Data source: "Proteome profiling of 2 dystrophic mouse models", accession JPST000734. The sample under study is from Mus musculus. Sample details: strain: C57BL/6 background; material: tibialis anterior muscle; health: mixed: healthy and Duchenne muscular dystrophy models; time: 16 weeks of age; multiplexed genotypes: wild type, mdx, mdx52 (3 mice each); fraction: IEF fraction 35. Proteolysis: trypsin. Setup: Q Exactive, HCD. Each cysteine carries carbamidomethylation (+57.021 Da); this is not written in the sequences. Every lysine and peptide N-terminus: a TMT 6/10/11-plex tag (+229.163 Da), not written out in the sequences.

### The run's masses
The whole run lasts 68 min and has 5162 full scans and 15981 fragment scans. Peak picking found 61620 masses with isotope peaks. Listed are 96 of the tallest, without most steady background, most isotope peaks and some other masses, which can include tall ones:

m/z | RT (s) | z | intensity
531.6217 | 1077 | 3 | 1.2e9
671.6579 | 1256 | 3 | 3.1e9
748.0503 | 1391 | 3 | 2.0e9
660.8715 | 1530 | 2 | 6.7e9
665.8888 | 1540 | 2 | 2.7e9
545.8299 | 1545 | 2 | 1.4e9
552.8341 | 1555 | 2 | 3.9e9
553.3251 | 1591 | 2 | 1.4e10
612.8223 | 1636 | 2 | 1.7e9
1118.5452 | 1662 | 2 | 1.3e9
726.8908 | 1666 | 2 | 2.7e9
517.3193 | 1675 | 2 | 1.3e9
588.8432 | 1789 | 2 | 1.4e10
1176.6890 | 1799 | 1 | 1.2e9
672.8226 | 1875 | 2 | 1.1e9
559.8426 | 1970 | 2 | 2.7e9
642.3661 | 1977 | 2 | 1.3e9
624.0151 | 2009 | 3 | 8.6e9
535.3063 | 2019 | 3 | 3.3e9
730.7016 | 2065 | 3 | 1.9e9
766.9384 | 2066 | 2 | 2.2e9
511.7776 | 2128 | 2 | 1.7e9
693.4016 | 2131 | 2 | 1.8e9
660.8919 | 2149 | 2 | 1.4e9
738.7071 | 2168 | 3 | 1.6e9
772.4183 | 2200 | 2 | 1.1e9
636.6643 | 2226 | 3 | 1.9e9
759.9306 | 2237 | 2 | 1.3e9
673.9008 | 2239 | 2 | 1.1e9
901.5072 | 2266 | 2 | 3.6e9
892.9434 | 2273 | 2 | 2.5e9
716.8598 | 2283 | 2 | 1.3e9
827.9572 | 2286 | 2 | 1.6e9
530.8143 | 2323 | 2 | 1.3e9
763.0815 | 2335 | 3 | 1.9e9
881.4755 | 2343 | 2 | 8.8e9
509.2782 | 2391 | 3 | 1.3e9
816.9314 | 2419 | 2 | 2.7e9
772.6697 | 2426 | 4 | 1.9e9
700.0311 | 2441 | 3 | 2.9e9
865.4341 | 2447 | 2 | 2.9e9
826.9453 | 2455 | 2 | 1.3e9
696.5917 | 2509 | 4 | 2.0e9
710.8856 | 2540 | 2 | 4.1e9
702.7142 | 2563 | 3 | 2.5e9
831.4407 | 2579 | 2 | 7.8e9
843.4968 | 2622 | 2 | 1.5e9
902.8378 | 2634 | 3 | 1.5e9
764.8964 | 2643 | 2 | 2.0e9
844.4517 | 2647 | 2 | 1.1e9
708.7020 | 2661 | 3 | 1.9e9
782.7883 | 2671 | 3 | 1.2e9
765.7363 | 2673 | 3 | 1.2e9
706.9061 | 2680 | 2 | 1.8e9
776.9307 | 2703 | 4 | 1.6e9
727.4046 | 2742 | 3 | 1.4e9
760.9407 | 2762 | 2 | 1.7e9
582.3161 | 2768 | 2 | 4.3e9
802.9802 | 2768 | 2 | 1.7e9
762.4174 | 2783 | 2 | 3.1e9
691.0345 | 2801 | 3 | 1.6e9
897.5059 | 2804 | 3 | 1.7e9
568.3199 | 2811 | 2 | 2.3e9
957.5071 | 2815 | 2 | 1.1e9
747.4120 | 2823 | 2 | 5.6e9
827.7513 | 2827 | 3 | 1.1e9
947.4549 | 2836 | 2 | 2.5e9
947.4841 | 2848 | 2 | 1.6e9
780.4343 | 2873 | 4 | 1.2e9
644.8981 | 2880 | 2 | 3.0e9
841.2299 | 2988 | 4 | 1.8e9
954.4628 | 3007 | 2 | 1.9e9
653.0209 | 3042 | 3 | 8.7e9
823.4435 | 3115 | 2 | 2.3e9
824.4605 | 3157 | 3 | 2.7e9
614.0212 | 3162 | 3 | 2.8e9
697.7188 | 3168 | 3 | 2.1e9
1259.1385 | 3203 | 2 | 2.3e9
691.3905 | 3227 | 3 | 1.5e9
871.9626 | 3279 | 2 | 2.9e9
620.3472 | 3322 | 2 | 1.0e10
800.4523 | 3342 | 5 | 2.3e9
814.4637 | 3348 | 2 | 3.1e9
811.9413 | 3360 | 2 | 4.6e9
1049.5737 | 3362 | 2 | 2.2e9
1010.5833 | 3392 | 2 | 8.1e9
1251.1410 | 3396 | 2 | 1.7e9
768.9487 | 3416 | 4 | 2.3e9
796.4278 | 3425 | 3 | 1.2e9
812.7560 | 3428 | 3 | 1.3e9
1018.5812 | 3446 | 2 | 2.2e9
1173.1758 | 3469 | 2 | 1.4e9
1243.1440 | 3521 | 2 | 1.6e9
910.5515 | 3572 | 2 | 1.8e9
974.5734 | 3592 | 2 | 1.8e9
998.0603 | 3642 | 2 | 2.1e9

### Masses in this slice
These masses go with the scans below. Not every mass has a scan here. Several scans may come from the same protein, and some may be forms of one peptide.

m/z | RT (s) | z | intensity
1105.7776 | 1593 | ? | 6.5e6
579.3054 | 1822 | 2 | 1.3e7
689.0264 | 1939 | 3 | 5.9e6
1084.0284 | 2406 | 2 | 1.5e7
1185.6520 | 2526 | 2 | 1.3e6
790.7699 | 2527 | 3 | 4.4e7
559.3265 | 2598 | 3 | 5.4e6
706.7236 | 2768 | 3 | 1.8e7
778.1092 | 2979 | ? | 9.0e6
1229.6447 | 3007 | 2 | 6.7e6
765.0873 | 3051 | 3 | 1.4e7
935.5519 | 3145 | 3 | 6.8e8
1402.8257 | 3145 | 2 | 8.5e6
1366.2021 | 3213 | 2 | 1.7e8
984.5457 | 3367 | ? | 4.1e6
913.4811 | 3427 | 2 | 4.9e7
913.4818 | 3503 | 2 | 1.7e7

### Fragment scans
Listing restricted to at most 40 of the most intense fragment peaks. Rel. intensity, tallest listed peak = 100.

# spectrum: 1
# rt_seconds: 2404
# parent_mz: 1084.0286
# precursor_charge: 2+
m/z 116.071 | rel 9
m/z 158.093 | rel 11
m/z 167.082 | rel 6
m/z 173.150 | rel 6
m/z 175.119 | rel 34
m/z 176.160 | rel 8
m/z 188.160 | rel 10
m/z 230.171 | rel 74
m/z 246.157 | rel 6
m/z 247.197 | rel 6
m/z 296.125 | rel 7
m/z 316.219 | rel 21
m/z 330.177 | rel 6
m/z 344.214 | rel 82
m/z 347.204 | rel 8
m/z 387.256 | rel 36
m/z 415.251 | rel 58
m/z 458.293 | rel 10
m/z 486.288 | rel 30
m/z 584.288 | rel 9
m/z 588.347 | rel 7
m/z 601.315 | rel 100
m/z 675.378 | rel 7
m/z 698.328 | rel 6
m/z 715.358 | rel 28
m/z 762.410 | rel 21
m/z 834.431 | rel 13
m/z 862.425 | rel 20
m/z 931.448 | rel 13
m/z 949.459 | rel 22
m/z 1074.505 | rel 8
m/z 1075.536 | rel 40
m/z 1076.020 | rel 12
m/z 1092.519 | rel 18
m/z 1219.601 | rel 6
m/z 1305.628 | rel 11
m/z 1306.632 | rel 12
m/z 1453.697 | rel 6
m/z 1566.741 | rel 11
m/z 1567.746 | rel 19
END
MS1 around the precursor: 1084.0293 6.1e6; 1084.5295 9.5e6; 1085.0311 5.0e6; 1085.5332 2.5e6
Explained peaks: y1 175.12, y2 246.16, y3 347.20, y6 588.35, y7 675.38, y8 762.41, y11 1075.54, y13 1305.63, y15 1566.74, b1 344.21, b2 415.25, b3 486.29, b4 601.32, b5 715.36, b6 862.43, b7 949.46, b8 1092.52, y1-NH3 158.09, y3-NH3 330.18, b4-NH3 584.29, b5-NH3 698.33, b7-H2O 931.45, b8-H2O 1074.51, a1 316.22, a2 387.26, a3 458.29, a6 834.43, tag ion 230.17, y13 M+1 1306.63, y15 M+1 1567.75
Top candidate: NAADNFSE(+14.02)PSESSGAITAR 0.90
From: Titin (Ttn, A2ASS6)

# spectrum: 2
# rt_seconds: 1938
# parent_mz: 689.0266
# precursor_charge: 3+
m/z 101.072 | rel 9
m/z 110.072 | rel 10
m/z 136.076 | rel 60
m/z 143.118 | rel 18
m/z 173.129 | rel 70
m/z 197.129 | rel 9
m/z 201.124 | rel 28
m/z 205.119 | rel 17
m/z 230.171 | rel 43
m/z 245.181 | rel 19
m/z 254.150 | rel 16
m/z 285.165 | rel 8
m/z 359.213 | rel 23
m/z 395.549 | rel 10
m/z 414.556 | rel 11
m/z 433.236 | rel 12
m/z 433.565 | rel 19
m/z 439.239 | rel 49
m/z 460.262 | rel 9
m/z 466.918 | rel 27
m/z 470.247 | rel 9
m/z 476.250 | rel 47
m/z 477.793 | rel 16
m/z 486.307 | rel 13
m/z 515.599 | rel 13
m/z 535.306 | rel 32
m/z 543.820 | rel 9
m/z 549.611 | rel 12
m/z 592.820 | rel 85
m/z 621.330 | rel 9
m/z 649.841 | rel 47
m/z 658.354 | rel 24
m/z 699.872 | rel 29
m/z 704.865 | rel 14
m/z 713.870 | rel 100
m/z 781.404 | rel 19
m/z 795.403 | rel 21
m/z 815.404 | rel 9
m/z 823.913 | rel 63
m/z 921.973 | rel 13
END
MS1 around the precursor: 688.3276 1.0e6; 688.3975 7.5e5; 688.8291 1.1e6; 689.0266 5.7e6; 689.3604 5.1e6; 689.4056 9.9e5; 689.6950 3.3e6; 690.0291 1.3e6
Explained peaks: y2 205.12, b1 359.21, b2 460.26, b4^2+ 477.79, b5^2+ 535.31, b6^2+ 592.82, b7^2+ 621.33, b8^2+ 649.84, b9^2+ 713.87, b10^2+ 795.40, b11^2+ 823.91, b9-H2O^2+ 704.87, b11-NH3^2+ 815.40, b13-H2O^2+ 921.97, int. TV-CO 173.13, int. TV 201.12, Imm-Q 101.07, Imm-H 110.07, Imm-Y 136.08, tag ion 230.17
Top candidate: ETHKDDGGQYGITVS 0.99
From: Titin (Ttn, A2ASS6)

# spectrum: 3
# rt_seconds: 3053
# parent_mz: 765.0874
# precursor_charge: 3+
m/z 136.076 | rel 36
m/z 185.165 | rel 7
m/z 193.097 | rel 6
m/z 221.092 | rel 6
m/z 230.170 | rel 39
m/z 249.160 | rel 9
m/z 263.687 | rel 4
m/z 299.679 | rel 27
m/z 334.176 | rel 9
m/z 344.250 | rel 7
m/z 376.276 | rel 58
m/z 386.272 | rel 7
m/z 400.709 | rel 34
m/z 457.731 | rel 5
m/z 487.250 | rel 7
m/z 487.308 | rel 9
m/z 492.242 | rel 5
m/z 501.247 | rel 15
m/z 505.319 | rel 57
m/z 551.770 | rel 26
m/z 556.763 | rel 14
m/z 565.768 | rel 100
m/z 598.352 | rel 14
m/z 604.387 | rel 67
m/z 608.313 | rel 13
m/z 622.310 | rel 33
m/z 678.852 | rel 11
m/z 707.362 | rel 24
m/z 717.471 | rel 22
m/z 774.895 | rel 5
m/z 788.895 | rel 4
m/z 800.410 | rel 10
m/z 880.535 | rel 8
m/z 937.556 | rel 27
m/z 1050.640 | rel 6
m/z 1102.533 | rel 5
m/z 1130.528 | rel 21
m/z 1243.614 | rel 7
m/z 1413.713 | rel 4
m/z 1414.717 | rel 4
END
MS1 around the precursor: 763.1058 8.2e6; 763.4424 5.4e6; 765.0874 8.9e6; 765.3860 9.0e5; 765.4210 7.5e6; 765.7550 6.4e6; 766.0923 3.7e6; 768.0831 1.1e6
Explained peaks: y1 376.28, y2 505.32, y3 604.39, y4 717.47, y5 880.54, y6 937.56, y7 1050.64, b1 386.27, b3 598.35, b3^2+ 299.68, b5 800.41, b5^2+ 400.71, b7^2+ 457.73, b8^2+ 501.25, b9 1130.53, b9^2+ 565.77, b10 1243.61, b10^2+ 622.31, b11^2+ 678.85, b12 1413.71, b12^2+ 707.36, b13^2+ 788.90, y2-H2O 487.31, b8-H2O^2+ 492.24, b9-H2O^2+ 556.76, a9 1102.53, int. GY-CO 193.10, int. GY 221.09, int. IGY 334.18, Imm-Y 136.08, tag ion 230.17, b12 M+1 1414.72
Top candidate: RPDSDGGSEIIGYIVEK 0.99
From: Titin (Ttn, A2ASS6)

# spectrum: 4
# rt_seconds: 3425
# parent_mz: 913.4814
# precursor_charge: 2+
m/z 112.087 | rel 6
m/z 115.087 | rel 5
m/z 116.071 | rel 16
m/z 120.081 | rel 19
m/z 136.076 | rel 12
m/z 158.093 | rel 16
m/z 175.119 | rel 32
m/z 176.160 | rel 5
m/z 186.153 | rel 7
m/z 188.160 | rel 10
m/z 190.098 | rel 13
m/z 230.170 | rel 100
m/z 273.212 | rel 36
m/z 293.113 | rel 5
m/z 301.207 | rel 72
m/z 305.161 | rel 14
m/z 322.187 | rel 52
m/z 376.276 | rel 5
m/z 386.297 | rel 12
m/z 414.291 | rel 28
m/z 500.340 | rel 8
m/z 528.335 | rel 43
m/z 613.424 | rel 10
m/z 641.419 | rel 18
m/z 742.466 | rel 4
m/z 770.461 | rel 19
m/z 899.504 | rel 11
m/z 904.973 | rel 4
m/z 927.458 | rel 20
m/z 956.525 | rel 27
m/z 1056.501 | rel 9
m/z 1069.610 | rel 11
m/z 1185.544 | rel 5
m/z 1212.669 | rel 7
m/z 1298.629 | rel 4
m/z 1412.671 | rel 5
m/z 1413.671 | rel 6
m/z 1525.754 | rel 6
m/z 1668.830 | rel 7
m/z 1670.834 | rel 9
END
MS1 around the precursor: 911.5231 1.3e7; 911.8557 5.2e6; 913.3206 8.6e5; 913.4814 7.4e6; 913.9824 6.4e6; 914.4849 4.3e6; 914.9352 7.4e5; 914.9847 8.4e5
Explained peaks: y1 175.12, y2 322.19, y7 927.46, y8 1056.50, y9 1185.54, y10 1298.63, y11 1412.67, y12 1525.75, b1 301.21, b2 414.29, b3 528.34, b4 641.42, b5 770.46, b6 899.50, b7 956.53, b8 1069.61, b9 1212.67, y1-NH3 158.09, y2-NH3 305.16, a1 273.21, a2 386.30, a3 500.34, a4 613.42, a5 742.47, p-NH3^2+ 904.97, int. YE 293.11, Imm-R-NH3 112.09, Imm-F 120.08, Imm-Y 136.08, tag ion 230.17, y11 M+1 1413.67
Top candidate: ALNLEEGIE(+14.02)YEFR 0.85 / other 0.15
From: Titin (Ttn, A2ASS6)

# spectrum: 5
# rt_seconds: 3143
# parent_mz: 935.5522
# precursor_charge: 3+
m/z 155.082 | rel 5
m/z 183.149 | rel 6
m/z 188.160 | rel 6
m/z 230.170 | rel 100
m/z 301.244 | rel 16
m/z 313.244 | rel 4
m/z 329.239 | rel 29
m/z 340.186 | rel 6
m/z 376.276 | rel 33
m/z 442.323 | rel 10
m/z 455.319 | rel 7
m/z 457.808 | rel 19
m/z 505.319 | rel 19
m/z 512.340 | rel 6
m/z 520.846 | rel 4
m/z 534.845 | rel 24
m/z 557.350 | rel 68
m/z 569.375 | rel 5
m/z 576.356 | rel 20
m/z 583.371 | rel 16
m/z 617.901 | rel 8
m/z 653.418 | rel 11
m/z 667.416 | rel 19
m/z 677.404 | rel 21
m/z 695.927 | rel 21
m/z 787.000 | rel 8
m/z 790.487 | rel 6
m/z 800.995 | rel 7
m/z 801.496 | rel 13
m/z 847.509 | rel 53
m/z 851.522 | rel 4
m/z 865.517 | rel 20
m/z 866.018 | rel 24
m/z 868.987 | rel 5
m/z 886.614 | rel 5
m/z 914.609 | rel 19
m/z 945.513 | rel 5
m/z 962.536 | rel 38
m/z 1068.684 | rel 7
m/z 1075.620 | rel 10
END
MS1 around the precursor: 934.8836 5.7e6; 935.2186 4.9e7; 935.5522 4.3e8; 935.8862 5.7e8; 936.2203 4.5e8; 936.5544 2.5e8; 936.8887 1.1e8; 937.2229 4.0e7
Explained peaks: y1 376.28, y2 505.32, y3 576.36, y4 677.40, y5 790.49, y6 847.51, y7 962.54, y8 1075.62, y15^2+ 868.99, b1 329.24, b2 442.32, b3 557.35, b4 914.61, b4^2+ 457.81, b6 1068.68, b6^2+ 534.85, b7^2+ 583.37, b9^2+ 667.42, b10^2+ 695.93, b12^2+ 801.00, b13^2+ 865.52, y7-NH3 945.51, a1 301.24, a4 886.61, int. PG 155.08, int. PLE 340.19, int. KP 455.32, int. KPG 512.34, tag ion 230.17, b12^2+ M+1 801.50, b13^2+ M+1 866.02
Top candidate: VLDKPGPPAGPLEIN(+0.98)GLTAEK 0.99
From: Titin (Ttn, A2ASS6)

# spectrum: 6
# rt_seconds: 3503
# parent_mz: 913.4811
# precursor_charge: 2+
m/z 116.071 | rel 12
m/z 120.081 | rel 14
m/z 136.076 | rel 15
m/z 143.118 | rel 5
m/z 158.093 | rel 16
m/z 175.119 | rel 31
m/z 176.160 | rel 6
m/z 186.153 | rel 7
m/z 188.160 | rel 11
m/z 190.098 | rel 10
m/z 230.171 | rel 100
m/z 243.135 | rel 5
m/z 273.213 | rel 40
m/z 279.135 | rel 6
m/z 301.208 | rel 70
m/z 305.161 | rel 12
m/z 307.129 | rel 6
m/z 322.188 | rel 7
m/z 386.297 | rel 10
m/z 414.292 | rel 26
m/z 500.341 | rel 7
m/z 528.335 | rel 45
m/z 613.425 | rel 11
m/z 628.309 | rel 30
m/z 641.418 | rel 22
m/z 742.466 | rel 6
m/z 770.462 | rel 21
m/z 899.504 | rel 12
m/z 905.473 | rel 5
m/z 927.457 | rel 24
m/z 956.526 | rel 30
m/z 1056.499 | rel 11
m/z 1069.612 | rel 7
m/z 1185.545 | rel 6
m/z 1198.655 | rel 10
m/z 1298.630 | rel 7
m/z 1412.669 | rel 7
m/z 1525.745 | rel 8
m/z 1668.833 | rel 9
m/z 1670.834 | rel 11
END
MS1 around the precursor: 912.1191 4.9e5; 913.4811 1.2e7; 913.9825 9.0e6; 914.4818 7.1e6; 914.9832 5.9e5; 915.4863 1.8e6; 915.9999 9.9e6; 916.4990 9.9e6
The same precursor as scan 4. A modification may sit on another residue here, which would move the fragments between the two sites. Recurring here: that scan's y1, y2, y7, y8, y9, y10, y11 and y12.
Explained peaks: y1 175.12, y2 322.19, y4 628.31, y7 927.46, y8 1056.50, y9 1185.55, y10 1298.63, y11 1412.67, y12 1525.75, b1 301.21, b2 414.29, b3 528.34, b4 641.42, b5 770.46, b6 899.50, b7 956.53, b8 1069.61, b9 1198.66, y1-NH3 158.09, y2-NH3 305.16, a1 273.21, a2 386.30, a3 500.34, a4 613.43, a5 742.47, int. LE 243.14, int. YE(+14.02)-CO 279.14, int. YE(+14.02) 307.13, Imm-F 120.08, Imm-Y 136.08, tag ion 230.17
Top candidate: ALNLEEGIEYE(+14.02)FR 0.90
From: Titin (Ttn, A2ASS6)

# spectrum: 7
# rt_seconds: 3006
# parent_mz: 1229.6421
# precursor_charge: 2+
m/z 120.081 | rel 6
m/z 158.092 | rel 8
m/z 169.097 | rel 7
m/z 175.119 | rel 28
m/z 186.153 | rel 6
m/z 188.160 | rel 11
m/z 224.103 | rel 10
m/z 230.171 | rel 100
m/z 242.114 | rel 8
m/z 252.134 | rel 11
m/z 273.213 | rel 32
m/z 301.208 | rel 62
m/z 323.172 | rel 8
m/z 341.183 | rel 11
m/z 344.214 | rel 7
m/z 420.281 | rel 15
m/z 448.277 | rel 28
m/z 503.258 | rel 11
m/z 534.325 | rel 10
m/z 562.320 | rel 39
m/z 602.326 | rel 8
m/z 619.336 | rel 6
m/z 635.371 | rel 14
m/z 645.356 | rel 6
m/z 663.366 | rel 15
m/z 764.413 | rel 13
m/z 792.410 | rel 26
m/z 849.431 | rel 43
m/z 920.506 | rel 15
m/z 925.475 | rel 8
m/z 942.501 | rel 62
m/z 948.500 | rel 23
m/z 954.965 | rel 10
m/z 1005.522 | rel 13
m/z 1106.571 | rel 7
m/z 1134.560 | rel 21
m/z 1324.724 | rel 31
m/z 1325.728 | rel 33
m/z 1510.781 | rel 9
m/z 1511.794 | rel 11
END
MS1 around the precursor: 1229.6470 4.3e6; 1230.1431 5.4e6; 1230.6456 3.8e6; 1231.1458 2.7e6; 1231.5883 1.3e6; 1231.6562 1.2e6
Explained peaks: y1 175.12, y4 503.26, y5 602.33, y9 942.50, y13 1324.72, y15 1510.78, b1 301.21, b2 448.28, b3 562.32, b4 663.37, b5 792.41, b6 849.43, b7 948.50, b8 1005.52, b9 1134.56, y1-NH3 158.09, y9-NH3 925.48, b4-H2O 645.36, a1 273.21, a2 420.28, a3 534.33, a4 635.37, a5 764.41, a7 920.51, a9 1106.57, int. PA 169.10, int. PGS-H2O 224.10, int. PGS 242.11, int. PGSV 341.18, Imm-F 120.08, tag ion 230.17, y13 M+1 1325.73, y15 M+1 1511.79
Top candidate: AFNTEGVGEPATIPGSVVAQER 0.99
From: Titin (Ttn, A2ASS6)

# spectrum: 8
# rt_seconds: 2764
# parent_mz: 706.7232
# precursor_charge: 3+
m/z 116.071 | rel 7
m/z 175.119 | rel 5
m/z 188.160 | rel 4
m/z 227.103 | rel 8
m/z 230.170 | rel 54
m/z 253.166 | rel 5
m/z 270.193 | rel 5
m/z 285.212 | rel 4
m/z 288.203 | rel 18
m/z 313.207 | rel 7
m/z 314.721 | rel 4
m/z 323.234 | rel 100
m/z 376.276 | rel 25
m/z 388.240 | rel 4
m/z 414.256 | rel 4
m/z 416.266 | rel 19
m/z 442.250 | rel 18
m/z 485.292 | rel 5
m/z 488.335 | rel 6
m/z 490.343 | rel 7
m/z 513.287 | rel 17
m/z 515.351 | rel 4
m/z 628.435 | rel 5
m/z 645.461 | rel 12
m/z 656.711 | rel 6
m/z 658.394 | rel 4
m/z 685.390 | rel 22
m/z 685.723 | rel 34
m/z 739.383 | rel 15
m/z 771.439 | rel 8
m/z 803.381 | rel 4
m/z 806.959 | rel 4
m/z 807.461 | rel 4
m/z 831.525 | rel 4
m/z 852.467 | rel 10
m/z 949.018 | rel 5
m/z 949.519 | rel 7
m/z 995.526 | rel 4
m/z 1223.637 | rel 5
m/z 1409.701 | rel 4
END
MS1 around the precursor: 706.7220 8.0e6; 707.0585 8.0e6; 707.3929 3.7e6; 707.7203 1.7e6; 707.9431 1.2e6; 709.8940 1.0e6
Explained peaks: y1 376.28, y3 645.46, y3^2+ 323.23, y5 831.53, y5^2+ 416.27, y9^2+ 658.39, y11^2+ 771.44, y12^2+ 806.96, b5 803.38, y2-NH3 515.35, y3-NH3 628.44, y3-NH3^2+ 314.72, b2-CH4SO 442.25, b3-CH4SO 513.29, b5-CH4SO 739.38, b6-CH4SO 852.47, b7-CH4SO 995.53, b9-CH4SO 1223.64, b11-CH4SO 1409.70, p-CH4SO^3+ 685.39, tag ion 230.17, p-CH4SO^3+ M+1 685.72, y12^2+ M+1 807.46
Top candidate: M(+15.99)EAPEIE(+14.02)LDADLRK 0.30 / M(+15.99)EAPEIELD(+14.02)ADLRK 0.10 / other 0.60
The peaks do not settle the modification site.
From: Titin (Ttn, A2ASS6), if the peptide is right

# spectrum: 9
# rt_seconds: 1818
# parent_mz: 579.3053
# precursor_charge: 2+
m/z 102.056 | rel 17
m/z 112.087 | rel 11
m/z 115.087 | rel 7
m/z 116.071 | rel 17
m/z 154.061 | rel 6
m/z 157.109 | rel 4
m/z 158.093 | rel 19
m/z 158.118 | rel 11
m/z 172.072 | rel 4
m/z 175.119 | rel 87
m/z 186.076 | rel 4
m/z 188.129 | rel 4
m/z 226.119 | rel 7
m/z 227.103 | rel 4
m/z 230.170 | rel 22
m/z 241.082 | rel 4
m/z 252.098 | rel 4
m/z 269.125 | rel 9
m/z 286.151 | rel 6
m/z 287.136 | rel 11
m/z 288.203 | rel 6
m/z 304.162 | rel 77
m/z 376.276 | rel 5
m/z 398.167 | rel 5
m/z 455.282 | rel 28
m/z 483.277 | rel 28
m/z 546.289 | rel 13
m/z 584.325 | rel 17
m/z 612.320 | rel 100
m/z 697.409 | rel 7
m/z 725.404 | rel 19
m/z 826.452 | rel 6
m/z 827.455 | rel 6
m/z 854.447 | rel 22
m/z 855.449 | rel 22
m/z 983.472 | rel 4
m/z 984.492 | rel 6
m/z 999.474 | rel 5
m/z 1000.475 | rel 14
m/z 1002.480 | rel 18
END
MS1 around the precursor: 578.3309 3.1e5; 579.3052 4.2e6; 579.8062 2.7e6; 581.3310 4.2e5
Explained peaks: y1 175.12, y2 304.16, y4 546.29, b3 483.28, b4 612.32, b5 725.40, b6 854.45, y1-H2O 157.11, y1-NH3 158.09, y2-H2O 286.15, y2-NH3 287.14, a3 455.28, a4 584.33, a5 697.41, a6 826.45, Imm-E 102.06, Imm-R-NH3 112.09, tag ion 230.17, a6 M+1 827.46, b6 M+1 855.45
Top candidate: D(-18.01)GVEIEER 0.85 / other 0.15
From: Titin (Ttn, A2ASS6)

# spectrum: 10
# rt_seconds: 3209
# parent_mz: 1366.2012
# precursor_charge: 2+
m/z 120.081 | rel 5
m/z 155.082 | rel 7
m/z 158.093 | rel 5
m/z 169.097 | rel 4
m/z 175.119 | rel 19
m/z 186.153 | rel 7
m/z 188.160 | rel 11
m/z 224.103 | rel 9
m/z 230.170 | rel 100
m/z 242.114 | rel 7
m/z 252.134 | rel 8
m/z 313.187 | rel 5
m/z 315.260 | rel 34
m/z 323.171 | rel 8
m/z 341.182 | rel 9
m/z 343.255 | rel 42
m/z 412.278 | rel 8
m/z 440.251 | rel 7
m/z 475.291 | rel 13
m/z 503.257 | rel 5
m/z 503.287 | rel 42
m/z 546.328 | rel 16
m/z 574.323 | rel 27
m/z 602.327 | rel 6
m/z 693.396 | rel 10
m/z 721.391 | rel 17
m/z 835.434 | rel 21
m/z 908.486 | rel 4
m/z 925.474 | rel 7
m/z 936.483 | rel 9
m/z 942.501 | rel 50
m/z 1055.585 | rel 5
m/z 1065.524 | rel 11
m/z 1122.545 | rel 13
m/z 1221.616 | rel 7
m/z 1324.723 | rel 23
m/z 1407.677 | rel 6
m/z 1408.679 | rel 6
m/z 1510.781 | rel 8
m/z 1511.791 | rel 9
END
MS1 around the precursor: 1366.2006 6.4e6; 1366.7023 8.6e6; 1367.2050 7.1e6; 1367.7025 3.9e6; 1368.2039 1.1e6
Compared with scan 7, this peptide measures about 273.12 Da heavier. Recurring here: scan 7's y1, y4, y5, y9, y13 and y15. Moved by the same mass: scan 7's b1 to 574.32 (b3 here), b2 to 721.39 (b4 here), b3 to 835.43 (b5 here), b4 to 936.48 (b6 here), b5 to 1065.52 (b7 here).
Explained peaks: y1 175.12, y4 503.26, y5 602.33, y9 942.50, y10 1055.59, y13 1324.72, y15 1510.78, b1 343.26, b2 503.29, b3 574.32, b4 721.39, b5 835.43, b6 936.48, b7 1065.52, b8 1122.55, b9 1221.62, b11 1407.68, y1-NH3 158.09, y9-NH3 925.47, a1 315.26, a2 475.29, a3 546.33, a4 693.40, a6 908.49, int. PG 155.08, int. PA 169.10, int. PGS-H2O 224.10, int. PGS 242.11, int. PGSV 341.18, int. PGSVV 440.25, Imm-F 120.08, tag ion 230.17, b11 M+1 1408.68, y15 M+1 1511.79
Top candidate: ICAFNTEGVGEPATIPGSVVAQER 0.99
From: Titin (Ttn, A2ASS6)

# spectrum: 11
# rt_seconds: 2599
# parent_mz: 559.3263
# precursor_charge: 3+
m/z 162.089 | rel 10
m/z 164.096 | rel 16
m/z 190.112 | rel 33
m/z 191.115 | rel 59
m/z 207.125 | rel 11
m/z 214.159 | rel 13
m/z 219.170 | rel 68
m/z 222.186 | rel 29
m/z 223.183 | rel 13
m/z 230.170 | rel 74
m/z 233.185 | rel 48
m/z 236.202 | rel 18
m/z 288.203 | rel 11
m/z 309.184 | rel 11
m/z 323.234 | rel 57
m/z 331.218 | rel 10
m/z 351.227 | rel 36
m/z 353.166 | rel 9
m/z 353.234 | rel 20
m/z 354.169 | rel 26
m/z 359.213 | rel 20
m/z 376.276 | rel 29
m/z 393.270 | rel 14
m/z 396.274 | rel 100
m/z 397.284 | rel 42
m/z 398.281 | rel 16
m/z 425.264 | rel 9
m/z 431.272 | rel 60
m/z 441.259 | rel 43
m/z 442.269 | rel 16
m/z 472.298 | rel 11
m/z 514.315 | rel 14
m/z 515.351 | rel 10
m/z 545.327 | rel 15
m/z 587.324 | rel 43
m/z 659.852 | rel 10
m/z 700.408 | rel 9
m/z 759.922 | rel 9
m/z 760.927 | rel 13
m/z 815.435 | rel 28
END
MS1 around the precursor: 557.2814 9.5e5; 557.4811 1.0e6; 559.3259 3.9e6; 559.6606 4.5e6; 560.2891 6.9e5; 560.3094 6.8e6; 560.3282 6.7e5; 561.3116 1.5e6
Explained peaks: y1 376.28, y3^2+ 323.23, y5^2+ 431.27, y7^2+ 545.33, b1 359.21, b2 472.30, b3 587.32, b4 700.41, b5 815.44, y2-NH3 515.35, a1 331.22, tag ion 230.17
Top candidate: ELDLDSELRK 0.99
From: Titin (Ttn, A2ASS6)

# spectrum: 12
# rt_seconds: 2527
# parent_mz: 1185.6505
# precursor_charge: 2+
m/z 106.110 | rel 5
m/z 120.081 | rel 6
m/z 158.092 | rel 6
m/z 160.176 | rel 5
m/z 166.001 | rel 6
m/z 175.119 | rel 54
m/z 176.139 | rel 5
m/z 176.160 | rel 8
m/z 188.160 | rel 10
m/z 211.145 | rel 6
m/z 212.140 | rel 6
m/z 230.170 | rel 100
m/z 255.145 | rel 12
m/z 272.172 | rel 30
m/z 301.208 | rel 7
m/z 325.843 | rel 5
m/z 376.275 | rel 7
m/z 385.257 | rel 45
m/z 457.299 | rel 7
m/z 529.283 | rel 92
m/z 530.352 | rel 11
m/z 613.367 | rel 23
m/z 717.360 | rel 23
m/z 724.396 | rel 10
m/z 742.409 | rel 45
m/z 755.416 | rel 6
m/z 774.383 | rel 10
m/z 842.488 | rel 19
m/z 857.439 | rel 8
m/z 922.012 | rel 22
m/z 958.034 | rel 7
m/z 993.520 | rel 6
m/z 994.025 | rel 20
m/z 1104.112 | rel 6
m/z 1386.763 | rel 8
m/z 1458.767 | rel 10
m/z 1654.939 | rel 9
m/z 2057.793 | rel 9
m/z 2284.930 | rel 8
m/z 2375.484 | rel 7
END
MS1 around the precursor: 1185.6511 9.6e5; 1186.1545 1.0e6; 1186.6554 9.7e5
Explained peaks: y1 175.12, y2 272.17, y3 385.26, y5 613.37, y6 742.41, y7 857.44, b3 529.28, b5 717.36, b6 774.38, b15^2+ 993.52, y1-NH3 158.09, y2-NH3 255.15, y6-H2O 724.40, int. PI 211.15, int. TAK 530.35, tag ion 230.17
Top candidate: PSDSTGPITAKDEVELPR 0.99
From: Titin (Ttn, A2ASS6)

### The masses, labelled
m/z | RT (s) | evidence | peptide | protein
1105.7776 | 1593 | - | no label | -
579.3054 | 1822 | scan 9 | D(-18.01)GVEIEER | Ttn
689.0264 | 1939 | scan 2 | ETHKDDGGQYGITVS | Ttn
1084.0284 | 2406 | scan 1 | NAADNFSE(+14.02)PSESSGAITAR | Ttn
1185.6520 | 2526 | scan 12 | PSDSTGPITAKDEVELPR | Ttn
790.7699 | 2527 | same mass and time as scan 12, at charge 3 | PSDSTGPITAKDEVELPR | Ttn
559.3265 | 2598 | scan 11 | ELDLDSELRK | Ttn
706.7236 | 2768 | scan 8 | M(+15.99)EAPEIE(+14.02)LDADLRK (only a guess) | Ttn, if the peptide is right
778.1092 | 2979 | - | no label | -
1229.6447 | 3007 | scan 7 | AFNTEGVGEPATIPGSVVAQER | Ttn
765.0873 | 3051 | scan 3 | RPDSDGGSEIIGYIVEK | Ttn
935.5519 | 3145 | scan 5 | VLDKPGPPAGPLEIN(+0.98)GLTAEK | Ttn
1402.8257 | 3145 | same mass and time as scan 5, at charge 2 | VLDKPGPPAGPLEIN(+0.98)GLTAEK | Ttn
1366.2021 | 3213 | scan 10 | ICAFNTEGVGEPATIPGSVVAQER | Ttn
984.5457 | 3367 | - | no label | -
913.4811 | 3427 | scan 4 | ALNLEEGIE(+14.02)YEFR | Ttn
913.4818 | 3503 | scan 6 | ALNLEEGIEYE(+14.02)FR | Ttn

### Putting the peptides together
- Scans 1, 2, 3, 4, 5, 6, 7, 9, 10, 11 and 12: 10 peptides of Titin (Ttn, A2ASS6). These scans cover residues 25080-25094, 25273-25285, 25396-25413, 25630-25646, 25812-25821, 26470-26488, 26867-26890, 27615-27622 and 27668-27688 of its 35213 residues. Scan 8 may belong here too.